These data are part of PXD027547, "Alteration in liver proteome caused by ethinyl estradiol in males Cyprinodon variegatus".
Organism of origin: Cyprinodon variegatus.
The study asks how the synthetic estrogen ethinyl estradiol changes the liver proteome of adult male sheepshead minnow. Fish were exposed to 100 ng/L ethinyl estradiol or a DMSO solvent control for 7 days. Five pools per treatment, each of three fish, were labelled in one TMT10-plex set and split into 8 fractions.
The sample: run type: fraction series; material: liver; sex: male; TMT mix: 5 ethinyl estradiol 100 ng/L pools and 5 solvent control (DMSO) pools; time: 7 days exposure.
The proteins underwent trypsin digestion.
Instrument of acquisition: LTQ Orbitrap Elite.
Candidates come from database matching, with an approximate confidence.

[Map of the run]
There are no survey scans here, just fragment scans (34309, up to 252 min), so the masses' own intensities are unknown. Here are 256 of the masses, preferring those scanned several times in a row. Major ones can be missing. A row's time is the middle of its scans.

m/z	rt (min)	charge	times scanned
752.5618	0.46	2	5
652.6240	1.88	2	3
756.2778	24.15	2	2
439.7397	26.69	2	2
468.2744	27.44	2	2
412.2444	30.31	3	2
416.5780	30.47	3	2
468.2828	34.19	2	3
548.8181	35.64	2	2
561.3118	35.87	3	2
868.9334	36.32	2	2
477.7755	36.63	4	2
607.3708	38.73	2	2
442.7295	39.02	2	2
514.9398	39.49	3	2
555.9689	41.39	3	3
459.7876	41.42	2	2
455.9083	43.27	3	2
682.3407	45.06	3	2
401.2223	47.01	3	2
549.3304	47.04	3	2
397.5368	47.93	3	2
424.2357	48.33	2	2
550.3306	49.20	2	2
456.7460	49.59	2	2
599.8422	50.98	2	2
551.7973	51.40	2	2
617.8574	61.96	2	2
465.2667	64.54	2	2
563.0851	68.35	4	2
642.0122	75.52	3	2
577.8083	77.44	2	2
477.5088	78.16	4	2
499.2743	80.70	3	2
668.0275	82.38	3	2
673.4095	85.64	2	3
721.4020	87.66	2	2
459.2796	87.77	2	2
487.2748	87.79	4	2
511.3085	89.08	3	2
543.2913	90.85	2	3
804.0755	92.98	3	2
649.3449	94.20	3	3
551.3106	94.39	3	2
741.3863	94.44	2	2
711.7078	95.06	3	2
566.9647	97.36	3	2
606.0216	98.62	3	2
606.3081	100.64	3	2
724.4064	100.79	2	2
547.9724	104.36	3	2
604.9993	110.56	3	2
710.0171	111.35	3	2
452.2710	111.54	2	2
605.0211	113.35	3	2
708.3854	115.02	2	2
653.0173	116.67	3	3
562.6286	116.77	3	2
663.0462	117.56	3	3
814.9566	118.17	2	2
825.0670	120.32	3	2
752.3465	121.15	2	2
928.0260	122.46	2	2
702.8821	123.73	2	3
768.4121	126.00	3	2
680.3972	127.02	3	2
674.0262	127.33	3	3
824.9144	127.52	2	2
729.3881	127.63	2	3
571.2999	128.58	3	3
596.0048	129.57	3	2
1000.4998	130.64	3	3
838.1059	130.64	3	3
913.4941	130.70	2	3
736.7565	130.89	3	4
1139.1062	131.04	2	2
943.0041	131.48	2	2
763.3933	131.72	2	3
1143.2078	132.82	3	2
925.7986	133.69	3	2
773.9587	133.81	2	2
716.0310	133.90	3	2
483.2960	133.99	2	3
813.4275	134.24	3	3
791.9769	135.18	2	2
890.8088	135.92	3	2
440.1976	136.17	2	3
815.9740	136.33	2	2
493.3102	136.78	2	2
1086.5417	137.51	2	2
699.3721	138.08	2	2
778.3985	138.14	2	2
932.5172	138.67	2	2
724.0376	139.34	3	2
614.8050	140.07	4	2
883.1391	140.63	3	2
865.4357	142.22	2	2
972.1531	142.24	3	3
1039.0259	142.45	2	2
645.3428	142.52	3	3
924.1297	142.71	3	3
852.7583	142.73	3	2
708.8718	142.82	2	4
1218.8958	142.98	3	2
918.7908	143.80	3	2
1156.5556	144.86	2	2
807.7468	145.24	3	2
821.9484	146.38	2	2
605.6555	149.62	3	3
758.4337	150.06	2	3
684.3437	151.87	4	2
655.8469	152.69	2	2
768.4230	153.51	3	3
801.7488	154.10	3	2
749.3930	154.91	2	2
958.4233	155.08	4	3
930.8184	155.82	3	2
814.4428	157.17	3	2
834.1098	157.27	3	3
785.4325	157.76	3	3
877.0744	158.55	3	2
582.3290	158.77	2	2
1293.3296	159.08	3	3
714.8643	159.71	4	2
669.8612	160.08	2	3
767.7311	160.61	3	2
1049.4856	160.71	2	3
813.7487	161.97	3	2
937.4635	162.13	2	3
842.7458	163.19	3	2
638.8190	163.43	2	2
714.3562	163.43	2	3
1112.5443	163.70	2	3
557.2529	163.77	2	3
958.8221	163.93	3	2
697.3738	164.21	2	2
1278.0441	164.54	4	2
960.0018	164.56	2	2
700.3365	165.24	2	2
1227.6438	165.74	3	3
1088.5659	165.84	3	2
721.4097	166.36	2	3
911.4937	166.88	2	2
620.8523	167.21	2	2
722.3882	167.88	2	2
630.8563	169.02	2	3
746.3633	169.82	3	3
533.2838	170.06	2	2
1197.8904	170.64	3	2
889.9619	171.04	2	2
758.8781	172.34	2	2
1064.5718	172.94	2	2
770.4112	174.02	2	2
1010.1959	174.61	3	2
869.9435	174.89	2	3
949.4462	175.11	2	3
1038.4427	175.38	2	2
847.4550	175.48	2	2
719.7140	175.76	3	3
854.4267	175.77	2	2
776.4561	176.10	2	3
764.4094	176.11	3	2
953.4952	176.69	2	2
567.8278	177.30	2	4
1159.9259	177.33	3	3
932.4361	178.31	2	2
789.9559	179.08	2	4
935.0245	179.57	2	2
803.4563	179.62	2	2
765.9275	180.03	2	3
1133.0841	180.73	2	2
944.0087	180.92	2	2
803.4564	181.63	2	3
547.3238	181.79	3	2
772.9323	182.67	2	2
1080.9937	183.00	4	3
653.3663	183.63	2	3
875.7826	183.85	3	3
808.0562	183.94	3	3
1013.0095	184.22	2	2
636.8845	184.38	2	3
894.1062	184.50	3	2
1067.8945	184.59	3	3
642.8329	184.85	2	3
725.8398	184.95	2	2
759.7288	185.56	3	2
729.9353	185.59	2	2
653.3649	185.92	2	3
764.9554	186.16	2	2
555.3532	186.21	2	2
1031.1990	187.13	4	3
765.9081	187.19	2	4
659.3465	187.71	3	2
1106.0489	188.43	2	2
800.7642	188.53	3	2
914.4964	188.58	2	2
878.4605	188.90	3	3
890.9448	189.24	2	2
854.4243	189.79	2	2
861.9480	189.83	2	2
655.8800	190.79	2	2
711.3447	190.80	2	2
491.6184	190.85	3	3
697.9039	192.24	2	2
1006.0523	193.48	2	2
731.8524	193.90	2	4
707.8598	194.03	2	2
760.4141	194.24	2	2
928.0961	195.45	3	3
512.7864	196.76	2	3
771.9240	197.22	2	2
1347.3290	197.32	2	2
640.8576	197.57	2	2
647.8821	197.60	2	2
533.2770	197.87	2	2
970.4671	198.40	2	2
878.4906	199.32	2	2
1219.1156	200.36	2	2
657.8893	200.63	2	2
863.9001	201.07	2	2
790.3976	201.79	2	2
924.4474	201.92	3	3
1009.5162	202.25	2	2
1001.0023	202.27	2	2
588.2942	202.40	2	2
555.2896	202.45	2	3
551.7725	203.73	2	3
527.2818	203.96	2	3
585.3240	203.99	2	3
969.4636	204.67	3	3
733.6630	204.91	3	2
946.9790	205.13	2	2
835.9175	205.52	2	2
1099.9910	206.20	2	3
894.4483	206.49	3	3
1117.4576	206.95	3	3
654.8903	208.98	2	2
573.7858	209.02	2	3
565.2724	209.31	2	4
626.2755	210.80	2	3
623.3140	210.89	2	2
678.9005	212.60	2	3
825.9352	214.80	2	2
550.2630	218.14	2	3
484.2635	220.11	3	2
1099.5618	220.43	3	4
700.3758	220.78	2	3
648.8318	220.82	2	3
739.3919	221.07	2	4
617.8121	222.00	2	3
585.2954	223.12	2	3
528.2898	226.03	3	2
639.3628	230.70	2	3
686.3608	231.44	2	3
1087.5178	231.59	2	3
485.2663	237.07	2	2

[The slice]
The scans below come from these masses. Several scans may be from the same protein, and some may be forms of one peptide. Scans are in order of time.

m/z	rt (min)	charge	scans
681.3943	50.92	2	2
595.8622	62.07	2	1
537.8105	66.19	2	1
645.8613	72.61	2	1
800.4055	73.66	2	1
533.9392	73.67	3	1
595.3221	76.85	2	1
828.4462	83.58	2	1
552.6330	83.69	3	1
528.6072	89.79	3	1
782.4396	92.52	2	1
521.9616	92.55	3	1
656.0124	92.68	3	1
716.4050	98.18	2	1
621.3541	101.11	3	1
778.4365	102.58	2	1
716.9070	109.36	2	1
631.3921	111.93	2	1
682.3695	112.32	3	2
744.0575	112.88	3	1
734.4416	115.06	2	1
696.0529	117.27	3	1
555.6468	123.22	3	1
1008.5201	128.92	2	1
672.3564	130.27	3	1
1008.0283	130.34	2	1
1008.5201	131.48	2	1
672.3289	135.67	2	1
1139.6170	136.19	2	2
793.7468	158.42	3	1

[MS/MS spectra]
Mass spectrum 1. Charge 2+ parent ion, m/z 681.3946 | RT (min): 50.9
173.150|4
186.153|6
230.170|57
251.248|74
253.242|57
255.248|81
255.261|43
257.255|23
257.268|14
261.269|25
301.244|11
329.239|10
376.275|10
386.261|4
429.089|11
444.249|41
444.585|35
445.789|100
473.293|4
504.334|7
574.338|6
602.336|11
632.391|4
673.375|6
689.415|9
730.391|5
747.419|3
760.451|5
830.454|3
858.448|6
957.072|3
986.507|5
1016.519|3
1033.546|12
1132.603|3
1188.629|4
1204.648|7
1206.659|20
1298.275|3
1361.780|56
Putative peptide: (+229.16)-VGSEAGQQK(+229.16)
How sure: strong, 90%
Protein: Calponin-homology (CH) domain-containing protein (A0A3Q2E459)
Fragment ions:
230.170 intact tag
301.244 a(1)
329.239 b(1)
376.275 y(1)
386.261 b(2)
473.293 b(3)
504.334 y(2)
574.338 a(4)
602.336 b(4)
632.391 y(3)
673.375 b(5)
689.415 y(4)
730.391 b(6)
760.451 y(5)
830.454 a(7)
858.448 b(7)
986.507 b(8)
1016.519 y(8)-NH3
1033.546 y(8)
1361.780 p

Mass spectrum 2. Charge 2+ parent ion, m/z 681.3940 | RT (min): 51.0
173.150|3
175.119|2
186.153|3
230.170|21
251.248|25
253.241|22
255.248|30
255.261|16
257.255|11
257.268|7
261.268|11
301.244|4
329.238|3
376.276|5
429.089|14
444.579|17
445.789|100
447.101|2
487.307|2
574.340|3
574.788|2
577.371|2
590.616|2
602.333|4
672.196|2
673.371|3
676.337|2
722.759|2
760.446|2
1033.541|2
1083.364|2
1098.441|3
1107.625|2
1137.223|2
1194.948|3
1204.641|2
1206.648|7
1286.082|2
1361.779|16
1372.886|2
The same precursor as scan 1 and at about the same time. Recurring here: scan 1's b(1), b(4), b(5), y(1), y(5) and y(8).
Putative peptide: (+229.16)-VGSEAGQQK(+229.16)
How sure: strong, 90%
Protein: Calponin-homology (CH) domain-containing protein (A0A3Q2E459)
Fragment ions:
230.170 intact tag
301.244 a(1)
329.238 b(1)
376.276 y(1)
487.307 y(2)-NH3
574.340 a(4)
602.333 b(4)
673.371 b(5)
760.446 y(5)
1033.541 y(8)
1361.779 p

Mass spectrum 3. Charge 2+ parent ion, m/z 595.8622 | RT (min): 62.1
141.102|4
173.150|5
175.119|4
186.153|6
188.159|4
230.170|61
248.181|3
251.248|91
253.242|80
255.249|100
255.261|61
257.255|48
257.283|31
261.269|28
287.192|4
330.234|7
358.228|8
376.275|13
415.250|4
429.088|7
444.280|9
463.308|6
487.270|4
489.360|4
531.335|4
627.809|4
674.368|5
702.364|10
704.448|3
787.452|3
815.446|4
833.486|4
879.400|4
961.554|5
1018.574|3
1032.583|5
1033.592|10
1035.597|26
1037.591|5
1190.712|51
Putative peptide: (+229.16)-GAGTGELK(+229.16)
How sure: strong, 90%
Protein: Calponin-homology (CH) domain-containing protein (A0A3Q2E459)
Fragment ions:
230.170 intact tag
287.192 b(1)
330.234 a(2)
358.228 b(2)
376.275 y(1)
415.250 b(3)
489.360 y(2)
674.368 a(6)
702.364 b(6)
787.452 a(7)
815.446 b(7)
833.486 y(6)
1190.712 p

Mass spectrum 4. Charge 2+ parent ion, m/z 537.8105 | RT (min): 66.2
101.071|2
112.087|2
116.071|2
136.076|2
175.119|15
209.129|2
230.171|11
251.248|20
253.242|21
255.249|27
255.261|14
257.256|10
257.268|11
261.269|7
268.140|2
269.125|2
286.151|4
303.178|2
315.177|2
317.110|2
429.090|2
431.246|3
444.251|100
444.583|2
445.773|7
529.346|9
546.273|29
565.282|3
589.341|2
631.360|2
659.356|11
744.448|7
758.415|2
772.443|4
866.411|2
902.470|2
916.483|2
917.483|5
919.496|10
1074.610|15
Putative peptide: (+229.16)-SNDLLQR
How sure: very strong, 99%
Protein: Un-named hu7910 (A0A3Q2CVJ3)
Fragment ions:
101.071 imm(Q)
112.087 imm(R-NH3)
175.119 y(1)
230.171 intact tag
286.151 y(2)-NH3
303.178 y(2)
431.246 b(2)
529.346 y(4)
546.273 b(3)
631.360 a(4)
659.356 b(4)
744.448 a(5)
758.415 y(6)
772.443 b(5)
1074.610 p

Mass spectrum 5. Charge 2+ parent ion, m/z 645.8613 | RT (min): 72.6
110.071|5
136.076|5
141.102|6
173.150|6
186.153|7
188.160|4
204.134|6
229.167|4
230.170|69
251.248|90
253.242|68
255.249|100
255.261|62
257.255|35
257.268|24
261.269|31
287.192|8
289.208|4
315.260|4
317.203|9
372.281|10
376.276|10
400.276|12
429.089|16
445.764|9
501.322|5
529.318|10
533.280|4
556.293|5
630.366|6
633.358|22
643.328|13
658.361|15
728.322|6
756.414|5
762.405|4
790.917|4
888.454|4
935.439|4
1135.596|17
Putative peptide: (+229.16)-GIEEPC(+57.02)K(+229.16)
How sure: strong, 90%
Protein: Calponin-homology (CH) domain-containing protein (A0A3Q2E459)
Fragment ions:
230.170 intact tag
287.192 b(1)
372.281 a(2)
376.276 y(1)
400.276 b(2)
501.322 a(3)
529.318 b(3)
630.366 a(4)
633.358 y(3)
658.361 b(4)
762.405 y(4)

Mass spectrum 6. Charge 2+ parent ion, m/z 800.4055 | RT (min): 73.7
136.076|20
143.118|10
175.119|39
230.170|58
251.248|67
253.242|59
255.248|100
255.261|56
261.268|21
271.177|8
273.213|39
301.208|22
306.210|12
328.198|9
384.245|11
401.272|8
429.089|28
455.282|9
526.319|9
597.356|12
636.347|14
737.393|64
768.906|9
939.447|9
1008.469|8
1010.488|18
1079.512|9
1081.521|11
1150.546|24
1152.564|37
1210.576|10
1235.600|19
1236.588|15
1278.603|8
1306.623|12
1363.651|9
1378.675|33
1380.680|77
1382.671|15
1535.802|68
Putative peptide: (+229.16)-AM(+15.99)AAASDTAGYGIR
How sure: very strong, 99%
Protein: 15-hydroxyprostaglandin dehydrogenase [NAD(+)] (A0A3Q2EKM4)
Fragment ions:
136.076 imm(Y)
175.119 y(1)
230.170 intact tag
271.177 y(2)-NH3
273.213 a(1)
301.208 b(1)
328.198 y(3)-NH3
384.245 b(2)-CH4SO
455.282 b(3)-CH4SO
526.319 b(4)-CH4SO
597.356 b(5)-CH4SO
636.347 y(6)
737.393 y(7)
939.447 y(9)
1010.488 y(10)
1081.521 y(11)
1152.564 y(12)
1235.600 y(13)-CH4SO

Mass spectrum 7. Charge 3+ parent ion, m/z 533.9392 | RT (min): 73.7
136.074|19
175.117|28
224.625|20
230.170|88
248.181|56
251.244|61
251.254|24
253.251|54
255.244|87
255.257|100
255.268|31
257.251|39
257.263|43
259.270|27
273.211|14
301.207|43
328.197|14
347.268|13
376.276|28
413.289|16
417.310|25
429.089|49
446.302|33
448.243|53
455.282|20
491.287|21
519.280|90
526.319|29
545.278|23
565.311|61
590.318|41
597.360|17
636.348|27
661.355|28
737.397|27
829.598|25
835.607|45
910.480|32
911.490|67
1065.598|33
Same neutral mass as scan 6, at another charge and at about the same time. Shared peaks include scan 6's b(1), y(1), y(6) and y(7).
Putative peptide: (+229.16)-AM(+15.99)AAASDTAGYGIR
How sure: very strong, 99%
Protein: 15-hydroxyprostaglandin dehydrogenase [NAD(+)] (A0A3Q2EKM4)
Fragment ions:
136.074 imm(Y)
175.117 y(1)
230.170 intact tag
273.211 a(1)
301.207 b(1)
328.197 y(3)-NH3
448.243 b(2)
455.282 b(3)-CH4SO
491.287 a(3)
519.280 b(3)
526.319 b(4)-CH4SO
565.311 y(5)
590.318 b(4)
597.360 b(5)-CH4SO
636.348 y(6)
661.355 b(5)
737.397 y(7)

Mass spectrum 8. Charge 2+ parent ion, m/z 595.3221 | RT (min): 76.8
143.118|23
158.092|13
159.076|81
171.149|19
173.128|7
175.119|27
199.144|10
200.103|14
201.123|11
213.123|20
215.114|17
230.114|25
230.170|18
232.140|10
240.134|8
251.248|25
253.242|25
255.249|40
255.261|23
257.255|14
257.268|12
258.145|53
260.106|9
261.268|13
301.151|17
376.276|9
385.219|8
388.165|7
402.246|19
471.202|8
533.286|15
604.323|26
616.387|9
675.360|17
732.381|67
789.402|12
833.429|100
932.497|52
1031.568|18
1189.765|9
Putative peptide: SAVVTGAAMGIGR
How sure: very strong, 99%
Protein: 15-hydroxyprostaglandin dehydrogenase [NAD(+)] (A0A3Q2EKM4)
Fragment ions:
158.092 y(1)-NH3
159.076 b(2)
171.149 VV-CO internal
173.128 VT-CO internal
175.119 y(1)
199.144 VV internal
200.103 GAA internal
201.123 VT internal
215.114 y(2)-NH3
230.114 TGA internal
232.140 y(2)
240.134 b(3)-H2O
258.145 b(3)
260.106 AMG internal
301.151 TGAA internal
385.219 y(4)-NH3
402.246 y(4)
533.286 y(5)
604.323 y(6)
675.360 y(7)
732.381 y(8)
833.429 y(9)
932.497 y(10)
1031.568 y(11)

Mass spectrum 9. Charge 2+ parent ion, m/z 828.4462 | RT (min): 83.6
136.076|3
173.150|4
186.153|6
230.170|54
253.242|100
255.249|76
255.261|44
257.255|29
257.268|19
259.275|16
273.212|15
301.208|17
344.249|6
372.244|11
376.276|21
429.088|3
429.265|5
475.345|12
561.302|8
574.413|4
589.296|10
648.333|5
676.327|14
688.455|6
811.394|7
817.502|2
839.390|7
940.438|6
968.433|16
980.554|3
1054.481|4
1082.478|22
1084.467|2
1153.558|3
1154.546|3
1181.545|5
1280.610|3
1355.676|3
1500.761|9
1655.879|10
Putative peptide: (+229.16)-AAGC(+57.02)DYTNVVK(+229.16)
How sure: very strong, 99%
Protein: 2-iminobutanoate/2-iminopropanoate deaminase (A0A3Q2DJZ4)
Fragment ions:
136.076 imm(Y)
230.170 intact tag
273.212 a(1)
301.208 b(1)
344.249 a(2)
372.244 b(2)
376.276 y(1)
429.265 b(3)
475.345 y(2)
561.302 a(4)
574.413 y(3)
589.296 b(4)
688.455 y(4)
940.438 a(7)
968.433 b(7)
1054.481 a(8)
1082.478 b(8)
1181.545 b(9)
1280.610 b(10)
1355.676 y(10)
1655.879 p

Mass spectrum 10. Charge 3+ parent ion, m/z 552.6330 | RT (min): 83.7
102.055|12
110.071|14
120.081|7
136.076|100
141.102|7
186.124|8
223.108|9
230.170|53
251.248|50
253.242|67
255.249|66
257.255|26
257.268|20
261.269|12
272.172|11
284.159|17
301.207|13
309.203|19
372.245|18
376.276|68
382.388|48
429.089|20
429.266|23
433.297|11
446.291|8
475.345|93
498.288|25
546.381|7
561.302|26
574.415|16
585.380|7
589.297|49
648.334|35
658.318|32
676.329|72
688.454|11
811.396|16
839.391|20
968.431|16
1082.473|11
Same neutral mass as scan 9, at another charge and at about the same time. Recurring here: scan 9's b(3), b(4), b(7), b(8), y(1), y(2), y(3) and y(4).
Putative peptide: (+229.16)-AAGC(+57.02)DYTNVVK(+229.16)
How sure: very strong, 99%
Protein: 2-iminobutanoate/2-iminopropanoate deaminase (A0A3Q2DJZ4)
Fragment ions:
136.076 imm(Y)
230.170 intact tag
301.207 b(1)
372.245 b(2)
376.276 y(1)
429.266 b(3)
475.345 y(2)
561.302 a(4)
574.415 y(3)
589.297 b(4)
688.454 y(4)
968.431 b(7)
1082.473 b(8)

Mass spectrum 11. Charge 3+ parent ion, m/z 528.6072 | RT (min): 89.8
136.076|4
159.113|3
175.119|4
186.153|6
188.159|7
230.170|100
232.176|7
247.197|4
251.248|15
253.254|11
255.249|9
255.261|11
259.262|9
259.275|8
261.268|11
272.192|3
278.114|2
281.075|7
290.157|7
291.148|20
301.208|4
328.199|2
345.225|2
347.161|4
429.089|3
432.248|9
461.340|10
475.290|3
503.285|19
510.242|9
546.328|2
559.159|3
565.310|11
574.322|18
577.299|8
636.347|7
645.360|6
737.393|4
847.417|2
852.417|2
Against scan 7, this peptide measures about 16.00 Da lighter. The peaks in common include scan 7's b(1), y(1), y(5), y(6) and y(7). Shifted by that mass: scan 7's b(2) to 432.248, b(3) to 503.285, b(4) to 574.322, b(5) to 645.360.
Putative peptide: (+229.16)-AMAAASDTAGYGIR
How sure: very strong, 99%
Protein: 15-hydroxyprostaglandin dehydrogenase [NAD(+)] (A0A3Q2EKM4)
Fragment ions:
136.076 imm(Y)
175.119 y(1)
230.170 intact tag
278.114 GYG internal
301.208 b(1)
328.199 y(3)-NH3
345.225 y(3)
432.248 b(2)
475.290 a(3)
503.285 b(3)
546.328 a(4)
565.310 y(5)
574.322 b(4)
636.347 y(6)
645.360 b(5)
737.393 y(7)
847.417 b(7)
852.417 y(8)

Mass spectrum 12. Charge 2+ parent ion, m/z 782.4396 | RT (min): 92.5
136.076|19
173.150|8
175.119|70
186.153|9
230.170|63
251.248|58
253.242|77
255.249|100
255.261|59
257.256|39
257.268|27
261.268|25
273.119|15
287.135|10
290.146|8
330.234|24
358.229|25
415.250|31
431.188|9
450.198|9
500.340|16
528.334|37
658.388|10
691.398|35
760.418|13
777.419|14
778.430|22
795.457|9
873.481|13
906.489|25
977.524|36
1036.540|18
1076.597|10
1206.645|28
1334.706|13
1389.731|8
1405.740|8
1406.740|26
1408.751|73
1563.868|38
Putative peptide: (+229.16)-QGIYSQAVVVDR
How sure: very strong, 99%
Protein: 2-iminobutanoate/2-iminopropanoate deaminase (A0A3Q2DJZ4)
Fragment ions:
136.076 imm(Y)
175.119 y(1)
230.170 intact tag
273.119 y(2)-NH3
287.135 SQA internal
290.146 y(2)
330.234 a(1)
358.229 b(1)
415.250 b(2)
450.198 YSQA internal
500.340 a(3)
528.334 b(3)
658.388 y(6)
691.398 b(4)
760.418 b(5)-H2O
778.430 b(5)
873.481 y(8)
906.489 b(6)
977.524 b(7)
1036.540 y(9)
1076.597 b(8)
1206.645 y(11)
1563.868 p

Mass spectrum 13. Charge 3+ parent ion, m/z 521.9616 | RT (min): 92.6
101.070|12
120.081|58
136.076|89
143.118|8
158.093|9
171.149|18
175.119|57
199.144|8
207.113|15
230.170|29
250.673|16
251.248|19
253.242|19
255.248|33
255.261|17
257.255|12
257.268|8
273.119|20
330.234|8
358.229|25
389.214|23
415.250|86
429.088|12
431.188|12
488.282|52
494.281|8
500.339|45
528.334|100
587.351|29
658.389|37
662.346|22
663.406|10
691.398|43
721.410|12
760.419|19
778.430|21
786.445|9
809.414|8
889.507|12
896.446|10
Same neutral mass as scan 12, in a different charge state and at about the same time. Shared peaks include that scan's b(1), b(2), b(3), b(4), b(5), y(1) and y(6).
Putative peptide: (+229.16)-QGIYSQAVVVDR
How sure: very strong, 99%
Protein: 2-iminobutanoate/2-iminopropanoate deaminase (A0A3Q2DJZ4)
Fragment ions:
101.070 imm(Q)
136.076 imm(Y)
158.093 y(1)-NH3
171.149 VV-CO internal
175.119 y(1)
199.144 VV internal
230.170 intact tag
273.119 y(2)-NH3
330.234 a(1)
358.229 b(1)
389.214 y(3)
415.250 b(2)
488.282 y(4)
500.339 a(3)
528.334 b(3)
587.351 y(5)
658.389 y(6)
663.406 a(4)
691.398 b(4)
760.419 b(5)-H2O
778.430 b(5)
786.445 y(7)

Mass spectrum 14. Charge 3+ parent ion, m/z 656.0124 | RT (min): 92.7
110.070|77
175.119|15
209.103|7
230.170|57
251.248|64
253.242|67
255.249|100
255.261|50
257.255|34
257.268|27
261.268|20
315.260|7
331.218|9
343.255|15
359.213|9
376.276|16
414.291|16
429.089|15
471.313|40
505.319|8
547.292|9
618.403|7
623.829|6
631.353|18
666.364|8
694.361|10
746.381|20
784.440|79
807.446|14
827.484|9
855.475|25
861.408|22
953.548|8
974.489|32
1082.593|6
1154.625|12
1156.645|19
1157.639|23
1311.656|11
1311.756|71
Putative peptide: (+229.16)-LAGPTDAHLDDNLTQR
How sure: very strong, 99%
Protein: EPS8 signaling adaptor L2 (EPS8L2, A0A3Q2DR17)
Fragment ions:
110.070 imm(H)
175.119 y(1)
230.170 intact tag
315.260 a(1)
343.255 b(1)
414.291 b(2)
471.313 b(3)
631.353 y(5)
746.381 y(6)
784.440 b(6)
827.484 a(7)
855.475 b(7)
861.408 y(7)
974.489 y(8)
Likely also present: (+229.16)-ETSFIEK(+229.16), 2+, precursor 656.38. Ions: y(1) 376.276, y(2) 505.319, b(3) 547.292, y(3) 618.403, b(4) 694.361, b(5) 807.446, y(6) 953.548

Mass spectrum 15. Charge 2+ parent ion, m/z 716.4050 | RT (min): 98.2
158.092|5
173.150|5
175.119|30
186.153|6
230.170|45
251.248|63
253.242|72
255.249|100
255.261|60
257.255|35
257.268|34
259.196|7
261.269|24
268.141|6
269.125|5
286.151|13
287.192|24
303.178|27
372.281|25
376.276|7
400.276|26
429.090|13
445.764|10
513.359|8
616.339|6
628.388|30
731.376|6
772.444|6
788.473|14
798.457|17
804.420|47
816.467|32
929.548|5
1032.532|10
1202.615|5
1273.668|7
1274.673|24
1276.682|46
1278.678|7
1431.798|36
Putative peptide: (+229.16)-GIIDSTIAEQR
How sure: very strong, 99%
Protein: Calcium-transporting ATPase (A0A3Q2FPQ2)
Fragment ions:
158.092 y(1)-NH3
175.119 y(1)
230.170 intact tag
259.196 a(1)
286.151 y(2)-NH3
287.192 b(1)
303.178 y(2)
372.281 a(2)
400.276 b(2)
513.359 b(3)
616.339 y(5)
628.388 b(4)
788.473 a(6)
798.457 b(6)-H2O
804.420 y(7)
816.467 b(6)
929.548 b(7)
1032.532 y(9)
1431.798 p

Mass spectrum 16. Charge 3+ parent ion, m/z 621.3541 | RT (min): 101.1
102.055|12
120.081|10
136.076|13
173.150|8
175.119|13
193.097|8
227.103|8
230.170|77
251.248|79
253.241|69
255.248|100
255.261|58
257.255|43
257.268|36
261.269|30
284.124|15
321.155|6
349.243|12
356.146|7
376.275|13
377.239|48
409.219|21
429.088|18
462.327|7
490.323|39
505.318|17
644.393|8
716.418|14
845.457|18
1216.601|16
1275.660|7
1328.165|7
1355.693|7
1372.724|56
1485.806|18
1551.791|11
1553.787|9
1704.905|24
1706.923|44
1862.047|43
Putative peptide: (+229.16)-FLPEEENLREK(+229.16)
How sure: very strong, 99%
Protein: Un-named hu7910 (A0A3Q2CVJ3)
Fragment ions:
102.055 imm(E)
120.081 imm(F)
230.170 intact tag
349.243 a(1)
356.146 PEE internal
376.275 y(1)
377.239 b(1)
462.327 a(2)
490.323 b(2)
505.318 y(2)
644.393 y(3)-NH3
716.418 b(4)
845.457 b(5)
1355.693 y(9)-NH3
1372.724 y(9)
1485.806 y(10)
1862.047 p

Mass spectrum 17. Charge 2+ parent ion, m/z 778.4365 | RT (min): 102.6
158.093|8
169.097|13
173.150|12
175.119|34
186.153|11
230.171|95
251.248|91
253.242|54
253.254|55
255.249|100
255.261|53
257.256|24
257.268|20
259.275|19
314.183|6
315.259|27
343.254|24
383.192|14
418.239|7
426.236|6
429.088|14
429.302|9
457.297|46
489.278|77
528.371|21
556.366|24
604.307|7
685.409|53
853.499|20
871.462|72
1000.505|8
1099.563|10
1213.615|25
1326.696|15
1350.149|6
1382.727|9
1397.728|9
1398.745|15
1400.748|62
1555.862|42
Putative peptide: (+229.16)-LNVEPAVDASGVR
How sure: very strong, 99%
Protein: Calponin-homology (CH) domain-containing protein (A0A3Q2E459)
Fragment ions:
158.093 y(1)-NH3
175.119 y(1)
230.171 intact tag
314.183 y(3)-NH3
315.259 a(1)
343.254 b(1)
383.192 PAVD internal
418.239 y(4)
429.302 a(2)
457.297 b(2)
489.278 y(5)
528.371 a(3)
556.366 b(3)
604.307 y(6)
685.409 b(4)
853.499 b(6)
871.462 y(9)
1000.505 y(10)
1213.615 y(12)
1555.862 p

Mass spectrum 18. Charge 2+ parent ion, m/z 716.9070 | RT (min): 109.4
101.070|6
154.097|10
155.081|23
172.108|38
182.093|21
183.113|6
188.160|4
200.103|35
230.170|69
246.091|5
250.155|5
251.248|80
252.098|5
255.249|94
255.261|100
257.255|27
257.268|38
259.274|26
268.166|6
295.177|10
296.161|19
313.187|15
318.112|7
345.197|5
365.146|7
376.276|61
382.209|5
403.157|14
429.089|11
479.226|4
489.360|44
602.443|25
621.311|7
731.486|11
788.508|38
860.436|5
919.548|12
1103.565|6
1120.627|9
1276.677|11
Putative peptide: QALSNMGEILK(+229.16)
How sure: very strong, 99%
Protein: 2-iminobutanoate/2-iminopropanoate deaminase (A0A3Q2DJZ4)
Fragment ions:
101.070 a(1)
172.108 a(2)
182.093 b(2)-H2O
200.103 b(2)
230.170 intact tag
295.177 b(3)-H2O
296.161 b(3)-NH3
313.187 b(3)
318.112 MGE internal
376.276 y(1)
382.209 b(4)-H2O
489.360 y(2)
602.443 y(3)
731.486 y(4)
788.508 y(5)
919.548 y(6)
1120.627 y(8)

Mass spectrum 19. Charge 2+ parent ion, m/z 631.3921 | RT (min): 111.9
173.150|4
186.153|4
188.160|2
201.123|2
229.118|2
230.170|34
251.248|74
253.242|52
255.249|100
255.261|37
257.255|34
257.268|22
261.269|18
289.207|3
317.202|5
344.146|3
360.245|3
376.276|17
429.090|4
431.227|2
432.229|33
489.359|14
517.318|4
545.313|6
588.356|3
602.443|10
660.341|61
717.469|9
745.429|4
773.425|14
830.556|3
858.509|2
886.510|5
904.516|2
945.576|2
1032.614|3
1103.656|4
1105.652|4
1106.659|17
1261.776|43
Putative peptide: (+229.16)-SDIDILK(+229.16)
How sure: weak, 55%
Alternative assignments: (+229.16)-SDLDLIK(+229.16), weak, 40%
Protein: Peroxisomal sarcosine oxidase (A0A3Q2CPC8)
Fragment ions for the leading candidate:
230.170 intact tag
289.207 a(1)
317.202 b(1)
344.146 DID internal
376.276 y(1)
432.229 b(2)
489.359 y(2)
517.318 a(3)
545.313 b(3)
602.443 y(3)
660.341 b(4)
717.469 y(4)
745.429 a(5)
773.425 b(5)
830.556 y(5)
858.509 a(6)
886.510 b(6)
945.576 y(6)
1261.776 p

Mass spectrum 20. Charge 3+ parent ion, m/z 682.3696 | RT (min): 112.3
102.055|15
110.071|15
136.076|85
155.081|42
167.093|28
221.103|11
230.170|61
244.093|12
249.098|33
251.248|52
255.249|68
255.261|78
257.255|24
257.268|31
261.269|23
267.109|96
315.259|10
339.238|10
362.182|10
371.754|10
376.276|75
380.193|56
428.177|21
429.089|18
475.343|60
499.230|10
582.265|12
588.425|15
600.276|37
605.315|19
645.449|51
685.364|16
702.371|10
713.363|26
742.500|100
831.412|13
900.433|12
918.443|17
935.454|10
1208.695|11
Putative peptide: EHIYGLPSNEYPGLVK(+229.16)
How sure: very strong, 99%
Protein: Peroxisomal sarcosine oxidase (A0A3Q2CPC8)
Fragment ions:
102.055 a(1)
110.071 imm(H)
136.076 imm(Y)
155.081 PG internal
230.170 intact tag
244.093 NE internal
249.098 b(2)-H2O
267.109 b(2)
362.182 b(3)-H2O
371.754 y(5)++
376.276 y(1)
380.193 b(3)
428.177 PSNE internal
475.343 y(2)
582.265 b(5)-H2O
588.425 y(3)
600.276 b(5)
645.449 y(4)
685.364 a(6)
713.363 b(6)
742.500 y(5)

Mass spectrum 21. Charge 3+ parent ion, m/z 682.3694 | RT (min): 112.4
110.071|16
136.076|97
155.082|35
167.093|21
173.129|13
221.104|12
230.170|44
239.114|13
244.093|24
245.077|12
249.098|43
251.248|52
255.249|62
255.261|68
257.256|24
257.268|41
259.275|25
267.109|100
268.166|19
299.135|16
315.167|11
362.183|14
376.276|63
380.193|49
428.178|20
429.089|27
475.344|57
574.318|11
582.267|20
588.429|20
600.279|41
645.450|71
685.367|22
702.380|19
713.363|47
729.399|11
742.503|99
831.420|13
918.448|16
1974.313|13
The same precursor as scan 20 and at about the same time. Shared peaks include that scan's b(3), b(5), b(6), y(1), y(2), y(3), y(4) and y(5).
Putative peptide: EHIYGLPSNEYPGLVK(+229.16)
How sure: very strong, 99%
Protein: Peroxisomal sarcosine oxidase (A0A3Q2CPC8)
Fragment ions:
110.071 imm(H)
136.076 imm(Y)
155.082 PG internal
230.170 intact tag
239.114 a(2)
244.093 NE internal
249.098 b(2)-H2O
267.109 b(2)
268.166 GLP internal
299.135 PSN internal
362.183 b(3)-H2O
376.276 y(1)
380.193 b(3)
428.178 PSNE internal
475.344 y(2)
582.267 b(5)-H2O
588.429 y(3)
600.279 b(5)
645.450 y(4)
685.367 a(6)
713.363 b(6)
742.503 y(5)

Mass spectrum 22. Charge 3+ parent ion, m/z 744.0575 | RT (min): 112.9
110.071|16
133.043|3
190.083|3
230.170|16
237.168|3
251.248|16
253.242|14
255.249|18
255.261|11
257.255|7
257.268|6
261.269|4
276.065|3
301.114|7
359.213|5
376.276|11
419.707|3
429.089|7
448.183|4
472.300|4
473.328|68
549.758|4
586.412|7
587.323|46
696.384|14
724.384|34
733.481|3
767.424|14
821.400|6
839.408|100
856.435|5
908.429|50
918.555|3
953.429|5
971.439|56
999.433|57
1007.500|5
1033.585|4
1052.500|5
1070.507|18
Putative peptide: (+229.16)-EIDHDC(+57.02)VVN(+0.98)GQFLPK(+229.16)
How sure: strong, 90%
Protein: Thromboxane-A synthase (A0A3Q2CI12)
Fragment ions:
110.071 imm(H)
133.043 imm(C(cam))
230.170 intact tag
237.168 y(2)++
276.065 DC(+57.02) internal
301.114 N(+0.98)GQ internal
359.213 b(1)
376.276 y(1)
448.183 N(+0.98)GQF internal
472.300 b(2)
473.328 y(2)
549.758 b(7)++
586.412 y(3)
587.323 b(3)
696.384 y(10)++
724.384 b(4)
733.481 y(4)
821.400 b(5)-H2O
839.408 b(5)
918.555 y(6)
971.439 a(6)
999.433 b(6)
1033.585 y(7)

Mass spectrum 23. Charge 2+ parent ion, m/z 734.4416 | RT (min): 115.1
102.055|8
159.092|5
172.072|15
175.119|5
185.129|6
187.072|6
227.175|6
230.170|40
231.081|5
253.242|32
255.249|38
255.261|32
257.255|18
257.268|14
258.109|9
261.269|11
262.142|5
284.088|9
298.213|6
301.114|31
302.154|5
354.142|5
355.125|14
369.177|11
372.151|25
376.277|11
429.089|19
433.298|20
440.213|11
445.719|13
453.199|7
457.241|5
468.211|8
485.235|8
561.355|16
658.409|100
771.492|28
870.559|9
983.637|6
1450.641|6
Putative peptide: NGEALLVLPQGK(+229.16)
How sure: very strong, 99%
Protein: 15-hydroxyprostaglandin dehydrogenase [NAD(+)] (A0A3Q2EKM4)
Fragment ions:
102.055 imm(E)
172.072 b(2)
185.129 AL internal
187.072 GE internal
227.175 LL internal
230.170 intact tag
258.109 GEA internal
284.088 b(3)-NH3
298.213 ALL internal
301.114 b(3)
354.142 b(4)-H2O
355.125 b(4)-NH3
372.151 b(4)
376.277 y(1)
433.298 y(2)
457.241 a(5)
468.211 b(5)-NH3
485.235 b(5)
561.355 y(3)
658.409 y(4)
771.492 y(5)
870.559 y(6)
983.637 y(7)

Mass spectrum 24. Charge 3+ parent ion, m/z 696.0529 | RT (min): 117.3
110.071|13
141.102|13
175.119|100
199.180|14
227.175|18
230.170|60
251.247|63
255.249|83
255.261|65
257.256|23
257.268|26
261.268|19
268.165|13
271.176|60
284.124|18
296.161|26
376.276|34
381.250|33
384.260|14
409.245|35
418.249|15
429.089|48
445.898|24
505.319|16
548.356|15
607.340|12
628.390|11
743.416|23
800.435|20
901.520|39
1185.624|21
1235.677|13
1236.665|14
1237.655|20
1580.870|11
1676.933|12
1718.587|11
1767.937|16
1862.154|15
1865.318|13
Putative peptide: (+229.16)-TSPIDGLSGQPADIEK(+229.16)
How sure: strong, 90%
Protein: Calcium-transporting ATPase (A0A3Q2FPQ2)
Fragment ions:
230.170 intact tag
376.276 y(1)
418.249 b(2)
505.319 y(2)
628.390 b(4)
743.416 b(5)
800.435 b(6)
901.520 y(6)
1185.624 b(10)

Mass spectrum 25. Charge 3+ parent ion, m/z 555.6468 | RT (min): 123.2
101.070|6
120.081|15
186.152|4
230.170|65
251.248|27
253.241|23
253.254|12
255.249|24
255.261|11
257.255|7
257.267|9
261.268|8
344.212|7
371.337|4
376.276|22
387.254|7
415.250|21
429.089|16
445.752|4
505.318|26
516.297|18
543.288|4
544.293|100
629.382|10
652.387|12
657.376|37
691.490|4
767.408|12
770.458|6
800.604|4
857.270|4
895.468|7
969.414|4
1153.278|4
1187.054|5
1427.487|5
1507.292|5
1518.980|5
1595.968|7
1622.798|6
Putative peptide: (+229.16)-NAEIIQDFEK(+229.16)
How sure: very strong, 99%
Protein: acyl-CoA (8-3)-desaturase (A0A3Q2CEL1)
Fragment ions:
101.070 imm(Q)
120.081 imm(F)
230.170 intact tag
344.212 b(1)
376.276 y(1)
387.254 a(2)
415.250 b(2)
505.318 y(2)
516.297 a(3)
544.293 b(3)
629.382 a(4)
652.387 y(3)
657.376 b(4)
767.408 y(4)
770.458 b(5)
895.468 y(5)

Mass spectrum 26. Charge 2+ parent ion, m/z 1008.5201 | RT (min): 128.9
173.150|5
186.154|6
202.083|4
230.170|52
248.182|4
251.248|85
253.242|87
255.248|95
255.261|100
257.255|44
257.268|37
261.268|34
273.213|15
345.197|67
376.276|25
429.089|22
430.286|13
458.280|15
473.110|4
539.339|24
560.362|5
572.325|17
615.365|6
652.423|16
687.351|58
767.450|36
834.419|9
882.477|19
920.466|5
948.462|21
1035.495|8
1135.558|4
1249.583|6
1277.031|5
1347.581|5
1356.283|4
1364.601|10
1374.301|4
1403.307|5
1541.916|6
Putative peptide: (+229.16)-DINDFNSVN(+0.98)DIYK(+229.16)
How sure: very strong, 99%
Protein: 2-iminobutanoate/2-iminopropanoate deaminase (A0A3Q2DJZ4)
Fragment ions:
230.170 intact tag
345.197 b(1)
376.276 y(1)
430.286 a(2)
458.280 b(2)
539.339 y(2)
572.325 b(3)
652.423 y(3)
687.351 b(4)
767.450 y(4)
834.419 b(5)
882.477 y(5)
920.466 a(6)
948.462 b(6)
1035.495 b(7)
1249.583 b(9)
1347.581 b(10)-NH3

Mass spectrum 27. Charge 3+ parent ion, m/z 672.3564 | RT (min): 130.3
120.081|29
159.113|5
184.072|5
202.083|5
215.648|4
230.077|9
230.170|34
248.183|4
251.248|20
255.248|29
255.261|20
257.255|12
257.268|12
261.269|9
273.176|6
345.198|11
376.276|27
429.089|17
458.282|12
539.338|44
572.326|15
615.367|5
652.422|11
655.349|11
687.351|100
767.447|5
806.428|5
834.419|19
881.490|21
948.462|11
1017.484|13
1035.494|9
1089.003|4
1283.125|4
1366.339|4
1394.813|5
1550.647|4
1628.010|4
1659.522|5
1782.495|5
Against scan 26, the neutral mass is about 0.98 Da lighter. Shared peaks include that scan's b(4), b(5), b(6), b(7), y(1), y(2), y(3) and y(4). Shifted by that mass: scan 26's y(5) to 881.490.
Putative peptide: (+229.16)-DINDFNSVNDIYK(+229.16)
How sure: very strong, 99%
Protein: 2-iminobutanoate/2-iminopropanoate deaminase (A0A3Q2DJZ4)
Fragment ions:
120.081 imm(F)
184.072 NS-H2O internal
202.083 NS internal
230.077 ND internal
230.170 intact tag
345.198 b(1)
376.276 y(1)
458.282 b(2)
539.338 y(2)
572.326 b(3)
652.422 y(3)
687.351 b(4)
767.447 y(4)
806.428 a(5)
834.419 b(5)
881.490 y(5)
948.462 b(6)
1017.484 b(7)-H2O
1035.494 b(7)

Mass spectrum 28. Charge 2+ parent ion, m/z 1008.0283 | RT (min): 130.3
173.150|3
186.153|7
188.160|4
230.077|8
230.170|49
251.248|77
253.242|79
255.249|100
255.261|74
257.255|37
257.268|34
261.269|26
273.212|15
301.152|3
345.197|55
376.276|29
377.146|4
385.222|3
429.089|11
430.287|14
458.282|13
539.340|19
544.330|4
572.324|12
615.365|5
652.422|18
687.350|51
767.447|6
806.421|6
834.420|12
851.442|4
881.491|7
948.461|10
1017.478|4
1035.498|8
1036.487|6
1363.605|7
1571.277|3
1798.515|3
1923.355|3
The same neutral mass as scan 27, in a different charge state and at about the same time. Recurring here: scan 27's b(5), b(6), b(7), y(1), y(2), y(3), y(4) and y(5).
Putative peptide: (+229.16)-DINDFNSVNDIYK(+229.16)
How sure: very strong, 99%
Protein: 2-iminobutanoate/2-iminopropanoate deaminase (A0A3Q2DJZ4)
Fragment ions:
230.170 intact tag
301.152 NSV internal
345.197 b(1)
376.276 y(1)
377.146 NDF internal
430.287 a(2)
458.282 b(2)
539.340 y(2)
544.330 a(3)
572.324 b(3)
652.422 y(3)
687.350 b(4)
767.447 y(4)
806.421 a(5)
834.420 b(5)
881.491 y(5)
948.461 b(6)
1017.478 b(7)-H2O
1035.498 b(7)

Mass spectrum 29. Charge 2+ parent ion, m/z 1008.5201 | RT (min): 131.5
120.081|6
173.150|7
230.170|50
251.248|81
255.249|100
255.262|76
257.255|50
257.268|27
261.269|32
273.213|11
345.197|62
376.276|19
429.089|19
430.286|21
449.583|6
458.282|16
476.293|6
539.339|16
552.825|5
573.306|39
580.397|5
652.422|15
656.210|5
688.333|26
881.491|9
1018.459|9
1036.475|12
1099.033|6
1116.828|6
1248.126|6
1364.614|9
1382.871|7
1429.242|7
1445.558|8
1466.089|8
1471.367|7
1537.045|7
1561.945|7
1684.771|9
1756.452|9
The same precursor as scan 26, but 3 min later. A modification may sit on another residue here, which would move the fragments between the two sites. Recurring here: that scan's b(1), b(2), y(1), y(2) and y(3).
Putative peptide: (+229.16)-DIN(+0.98)DFNSVNDIYK(+229.16)
How sure: very strong, 99%
Protein: 2-iminobutanoate/2-iminopropanoate deaminase (A0A3Q2DJZ4)
Fragment ions:
120.081 imm(F)
230.170 intact tag
345.197 b(1)
376.276 y(1)
430.286 a(2)
458.282 b(2)
539.339 y(2)
573.306 b(3)
652.422 y(3)
688.333 b(4)
881.491 y(5)
1018.459 b(7)-H2O
1036.475 b(7)
1364.614 b(10)

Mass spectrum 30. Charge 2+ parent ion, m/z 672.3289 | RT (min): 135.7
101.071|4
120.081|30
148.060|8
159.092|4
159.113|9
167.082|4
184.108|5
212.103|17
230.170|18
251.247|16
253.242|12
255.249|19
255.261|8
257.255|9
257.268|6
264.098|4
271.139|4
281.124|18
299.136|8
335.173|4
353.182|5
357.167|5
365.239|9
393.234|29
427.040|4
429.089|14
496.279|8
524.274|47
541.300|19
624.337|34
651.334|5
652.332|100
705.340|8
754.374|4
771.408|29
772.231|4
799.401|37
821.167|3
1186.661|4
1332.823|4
Putative peptide: (+229.16)-YMQFPNSVE
How sure: very strong, 99%
Protein: 15-hydroxyprostaglandin dehydrogenase [NAD(+)] (A0A3Q2EKM4)
Fragment ions:
101.071 imm(Q)
120.081 imm(F)
148.060 y(1)
184.108 PN-CO internal
212.103 PN internal
230.170 intact tag
281.124 PNS-H2O internal
299.136 PNS internal
365.239 a(1)
393.234 b(1)
496.279 a(2)
524.274 b(2)
624.337 a(3)
652.332 b(3)
771.408 a(4)
799.401 b(4)

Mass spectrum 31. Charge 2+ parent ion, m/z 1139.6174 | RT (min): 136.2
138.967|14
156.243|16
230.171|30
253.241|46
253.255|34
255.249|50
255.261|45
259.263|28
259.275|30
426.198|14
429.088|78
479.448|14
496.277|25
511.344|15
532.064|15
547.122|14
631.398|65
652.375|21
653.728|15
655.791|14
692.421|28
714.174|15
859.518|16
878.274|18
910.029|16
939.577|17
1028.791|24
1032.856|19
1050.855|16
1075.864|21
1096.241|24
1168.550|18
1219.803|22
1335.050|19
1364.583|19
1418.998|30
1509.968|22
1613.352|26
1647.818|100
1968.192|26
Putative peptide: (+229.16)-QQNSSQPDYTRLSPAK(+229.16)
How sure: very weak, 25%
Alternative assignments: anything else, moderate, 75%
Protein: Histone-lysine N-methyltransferase, H3 lysine-79 specific (A0A3Q2FZX5), if the peptide is right
Fragment ions:
230.171 intact tag
631.398 y(4)
1647.818 b(12)

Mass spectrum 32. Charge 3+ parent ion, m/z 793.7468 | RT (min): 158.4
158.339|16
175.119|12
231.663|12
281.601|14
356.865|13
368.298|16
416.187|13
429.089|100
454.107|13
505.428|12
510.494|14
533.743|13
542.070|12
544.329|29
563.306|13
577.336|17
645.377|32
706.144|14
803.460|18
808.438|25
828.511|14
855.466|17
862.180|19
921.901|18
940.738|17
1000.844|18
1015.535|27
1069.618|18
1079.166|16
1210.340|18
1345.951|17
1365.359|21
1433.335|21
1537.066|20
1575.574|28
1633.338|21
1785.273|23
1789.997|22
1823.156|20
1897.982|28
Putative peptide: (+229.16)-SINTYGEAADIPDVTSDLLR
How sure: strong, 90%
Protein: Un-named hu7910 (A0A3Q2CVJ3)
Fragment ions:
175.119 y(1)
544.329 b(3)
645.377 b(4)
803.460 y(7)
808.438 b(5)
1015.535 y(9)

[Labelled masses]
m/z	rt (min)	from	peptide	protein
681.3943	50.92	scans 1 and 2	(+229.16)-VGSEAGQQK(+229.16)	Calponin-homology (CH) domain-containing protein (A0A3Q2E459)
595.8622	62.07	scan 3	(+229.16)-GAGTGELK(+229.16)	Calponin-homology (CH) domain-containing protein (A0A3Q2E459)
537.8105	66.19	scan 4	(+229.16)-SNDLLQR	Un-named hu7910 (A0A3Q2CVJ3)
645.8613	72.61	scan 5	(+229.16)-GIEEPC(+57.02)K(+229.16)	Calponin-homology (CH) domain-containing protein (A0A3Q2E459)
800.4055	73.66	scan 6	(+229.16)-AM(+15.99)AAASDTAGYGIR	15-hydroxyprostaglandin dehydrogenase [NAD(+)] (A0A3Q2EKM4)
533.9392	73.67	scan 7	(+229.16)-AM(+15.99)AAASDTAGYGIR	15-hydroxyprostaglandin dehydrogenase [NAD(+)] (A0A3Q2EKM4)
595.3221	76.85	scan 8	SAVVTGAAMGIGR	15-hydroxyprostaglandin dehydrogenase [NAD(+)] (A0A3Q2EKM4)
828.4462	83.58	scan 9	(+229.16)-AAGC(+57.02)DYTNVVK(+229.16)	2-iminobutanoate/2-iminopropanoate deaminase (A0A3Q2DJZ4)
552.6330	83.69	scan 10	(+229.16)-AAGC(+57.02)DYTNVVK(+229.16)	2-iminobutanoate/2-iminopropanoate deaminase (A0A3Q2DJZ4)
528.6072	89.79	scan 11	(+229.16)-AMAAASDTAGYGIR	15-hydroxyprostaglandin dehydrogenase [NAD(+)] (A0A3Q2EKM4)
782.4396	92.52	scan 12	(+229.16)-QGIYSQAVVVDR	2-iminobutanoate/2-iminopropanoate deaminase (A0A3Q2DJZ4)
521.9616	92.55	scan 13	(+229.16)-QGIYSQAVVVDR	2-iminobutanoate/2-iminopropanoate deaminase (A0A3Q2DJZ4)
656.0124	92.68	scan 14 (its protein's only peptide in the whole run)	(+229.16)-LAGPTDAHLDDNLTQR	EPS8L2 (rests on one peptide)
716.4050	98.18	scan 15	(+229.16)-GIIDSTIAEQR	Calcium-transporting ATPase (A0A3Q2FPQ2)
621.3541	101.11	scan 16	(+229.16)-FLPEEENLREK(+229.16)	Un-named hu7910 (A0A3Q2CVJ3)
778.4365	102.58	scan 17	(+229.16)-LNVEPAVDASGVR	Calponin-homology (CH) domain-containing protein (A0A3Q2E459)
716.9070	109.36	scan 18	QALSNMGEILK(+229.16)	2-iminobutanoate/2-iminopropanoate deaminase (A0A3Q2DJZ4)
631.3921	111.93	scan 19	(+229.16)-SDIDILK(+229.16) (I or L uncertain)	Peroxisomal sarcosine oxidase (A0A3Q2CPC8)
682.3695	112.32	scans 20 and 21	EHIYGLPSNEYPGLVK(+229.16)	Peroxisomal sarcosine oxidase (A0A3Q2CPC8)
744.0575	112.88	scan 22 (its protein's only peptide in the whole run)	(+229.16)-EIDHDC(+57.02)VVN(+0.98)GQFLPK(+229.16)	Thromboxane-A synthase (A0A3Q2CI12) (rests on one peptide)
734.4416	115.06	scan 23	NGEALLVLPQGK(+229.16)	15-hydroxyprostaglandin dehydrogenase [NAD(+)] (A0A3Q2EKM4)
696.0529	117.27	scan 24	(+229.16)-TSPIDGLSGQPADIEK(+229.16)	Calcium-transporting ATPase (A0A3Q2FPQ2)
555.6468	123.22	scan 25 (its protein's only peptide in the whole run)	(+229.16)-NAEIIQDFEK(+229.16)	acyl-CoA (8-3)-desaturase (A0A3Q2CEL1) (rests on one peptide)
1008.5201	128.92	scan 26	(+229.16)-DINDFNSVN(+0.98)DIYK(+229.16)	2-iminobutanoate/2-iminopropanoate deaminase (A0A3Q2DJZ4)
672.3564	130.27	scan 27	(+229.16)-DINDFNSVNDIYK(+229.16)	2-iminobutanoate/2-iminopropanoate deaminase (A0A3Q2DJZ4)
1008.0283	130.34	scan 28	(+229.16)-DINDFNSVNDIYK(+229.16)	2-iminobutanoate/2-iminopropanoate deaminase (A0A3Q2DJZ4)
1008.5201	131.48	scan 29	(+229.16)-DIN(+0.98)DFNSVNDIYK(+229.16)	2-iminobutanoate/2-iminopropanoate deaminase (A0A3Q2DJZ4)
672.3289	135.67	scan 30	(+229.16)-YMQFPNSVE	15-hydroxyprostaglandin dehydrogenase [NAD(+)] (A0A3Q2EKM4)
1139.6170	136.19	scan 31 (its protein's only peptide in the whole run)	(+229.16)-QQNSSQPDYTRLSPAK(+229.16) (only a guess)	Histone-lysine N-methyltransferase, H3 lysine-79 specific (A0A3Q2FZX5), if the peptide is right (rests on one peptide)
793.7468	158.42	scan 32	(+229.16)-SINTYGEAADIPDVTSDLLR	Un-named hu7910 (A0A3Q2CVJ3)

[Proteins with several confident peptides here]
- Scans 1, 2, 3, 5 and 17: 4 peptides of Calponin-homology (CH) domain-containing protein (A0A3Q2E459). These scans cover residues 340-347, 355-361, 402-410 and 998-1010 of its 1686 residues.
- Scans 4, 16 and 32: 3 peptides of Un-named hu7910 (A0A3Q2CVJ3). These scans cover residues 125-151 and 343-353 of its 489 residues.
- Scans 6, 7, 8, 11, 23 and 30: 4 peptides of 15-hydroxyprostaglandin dehydrogenase [NAD(+)] (A0A3Q2EKM4). These scans cover residues 7-19, 164-177, 237-248 and 250-258 of its 258 residues.
- Scans 9, 10, 12, 13, 18, 26, 27, 28 and 29: 4 peptides of 2-iminobutanoate/2-iminopropanoate deaminase (A0A3Q2DJZ4). These scans cover residues 18-29, 57-78 and 85-97 of its 135 residues.
- Scans 15 and 24: 2 peptides of Calcium-transporting ATPase (A0A3Q2FPQ2). These scans cover residues 60-75 and 780-790 of its 1252 residues.
- Scans 19, 20 and 21: 2 peptides of Peroxisomal sarcosine oxidase (A0A3Q2CPC8). These scans cover residues 255-270 and 291-297 of its 388 residues.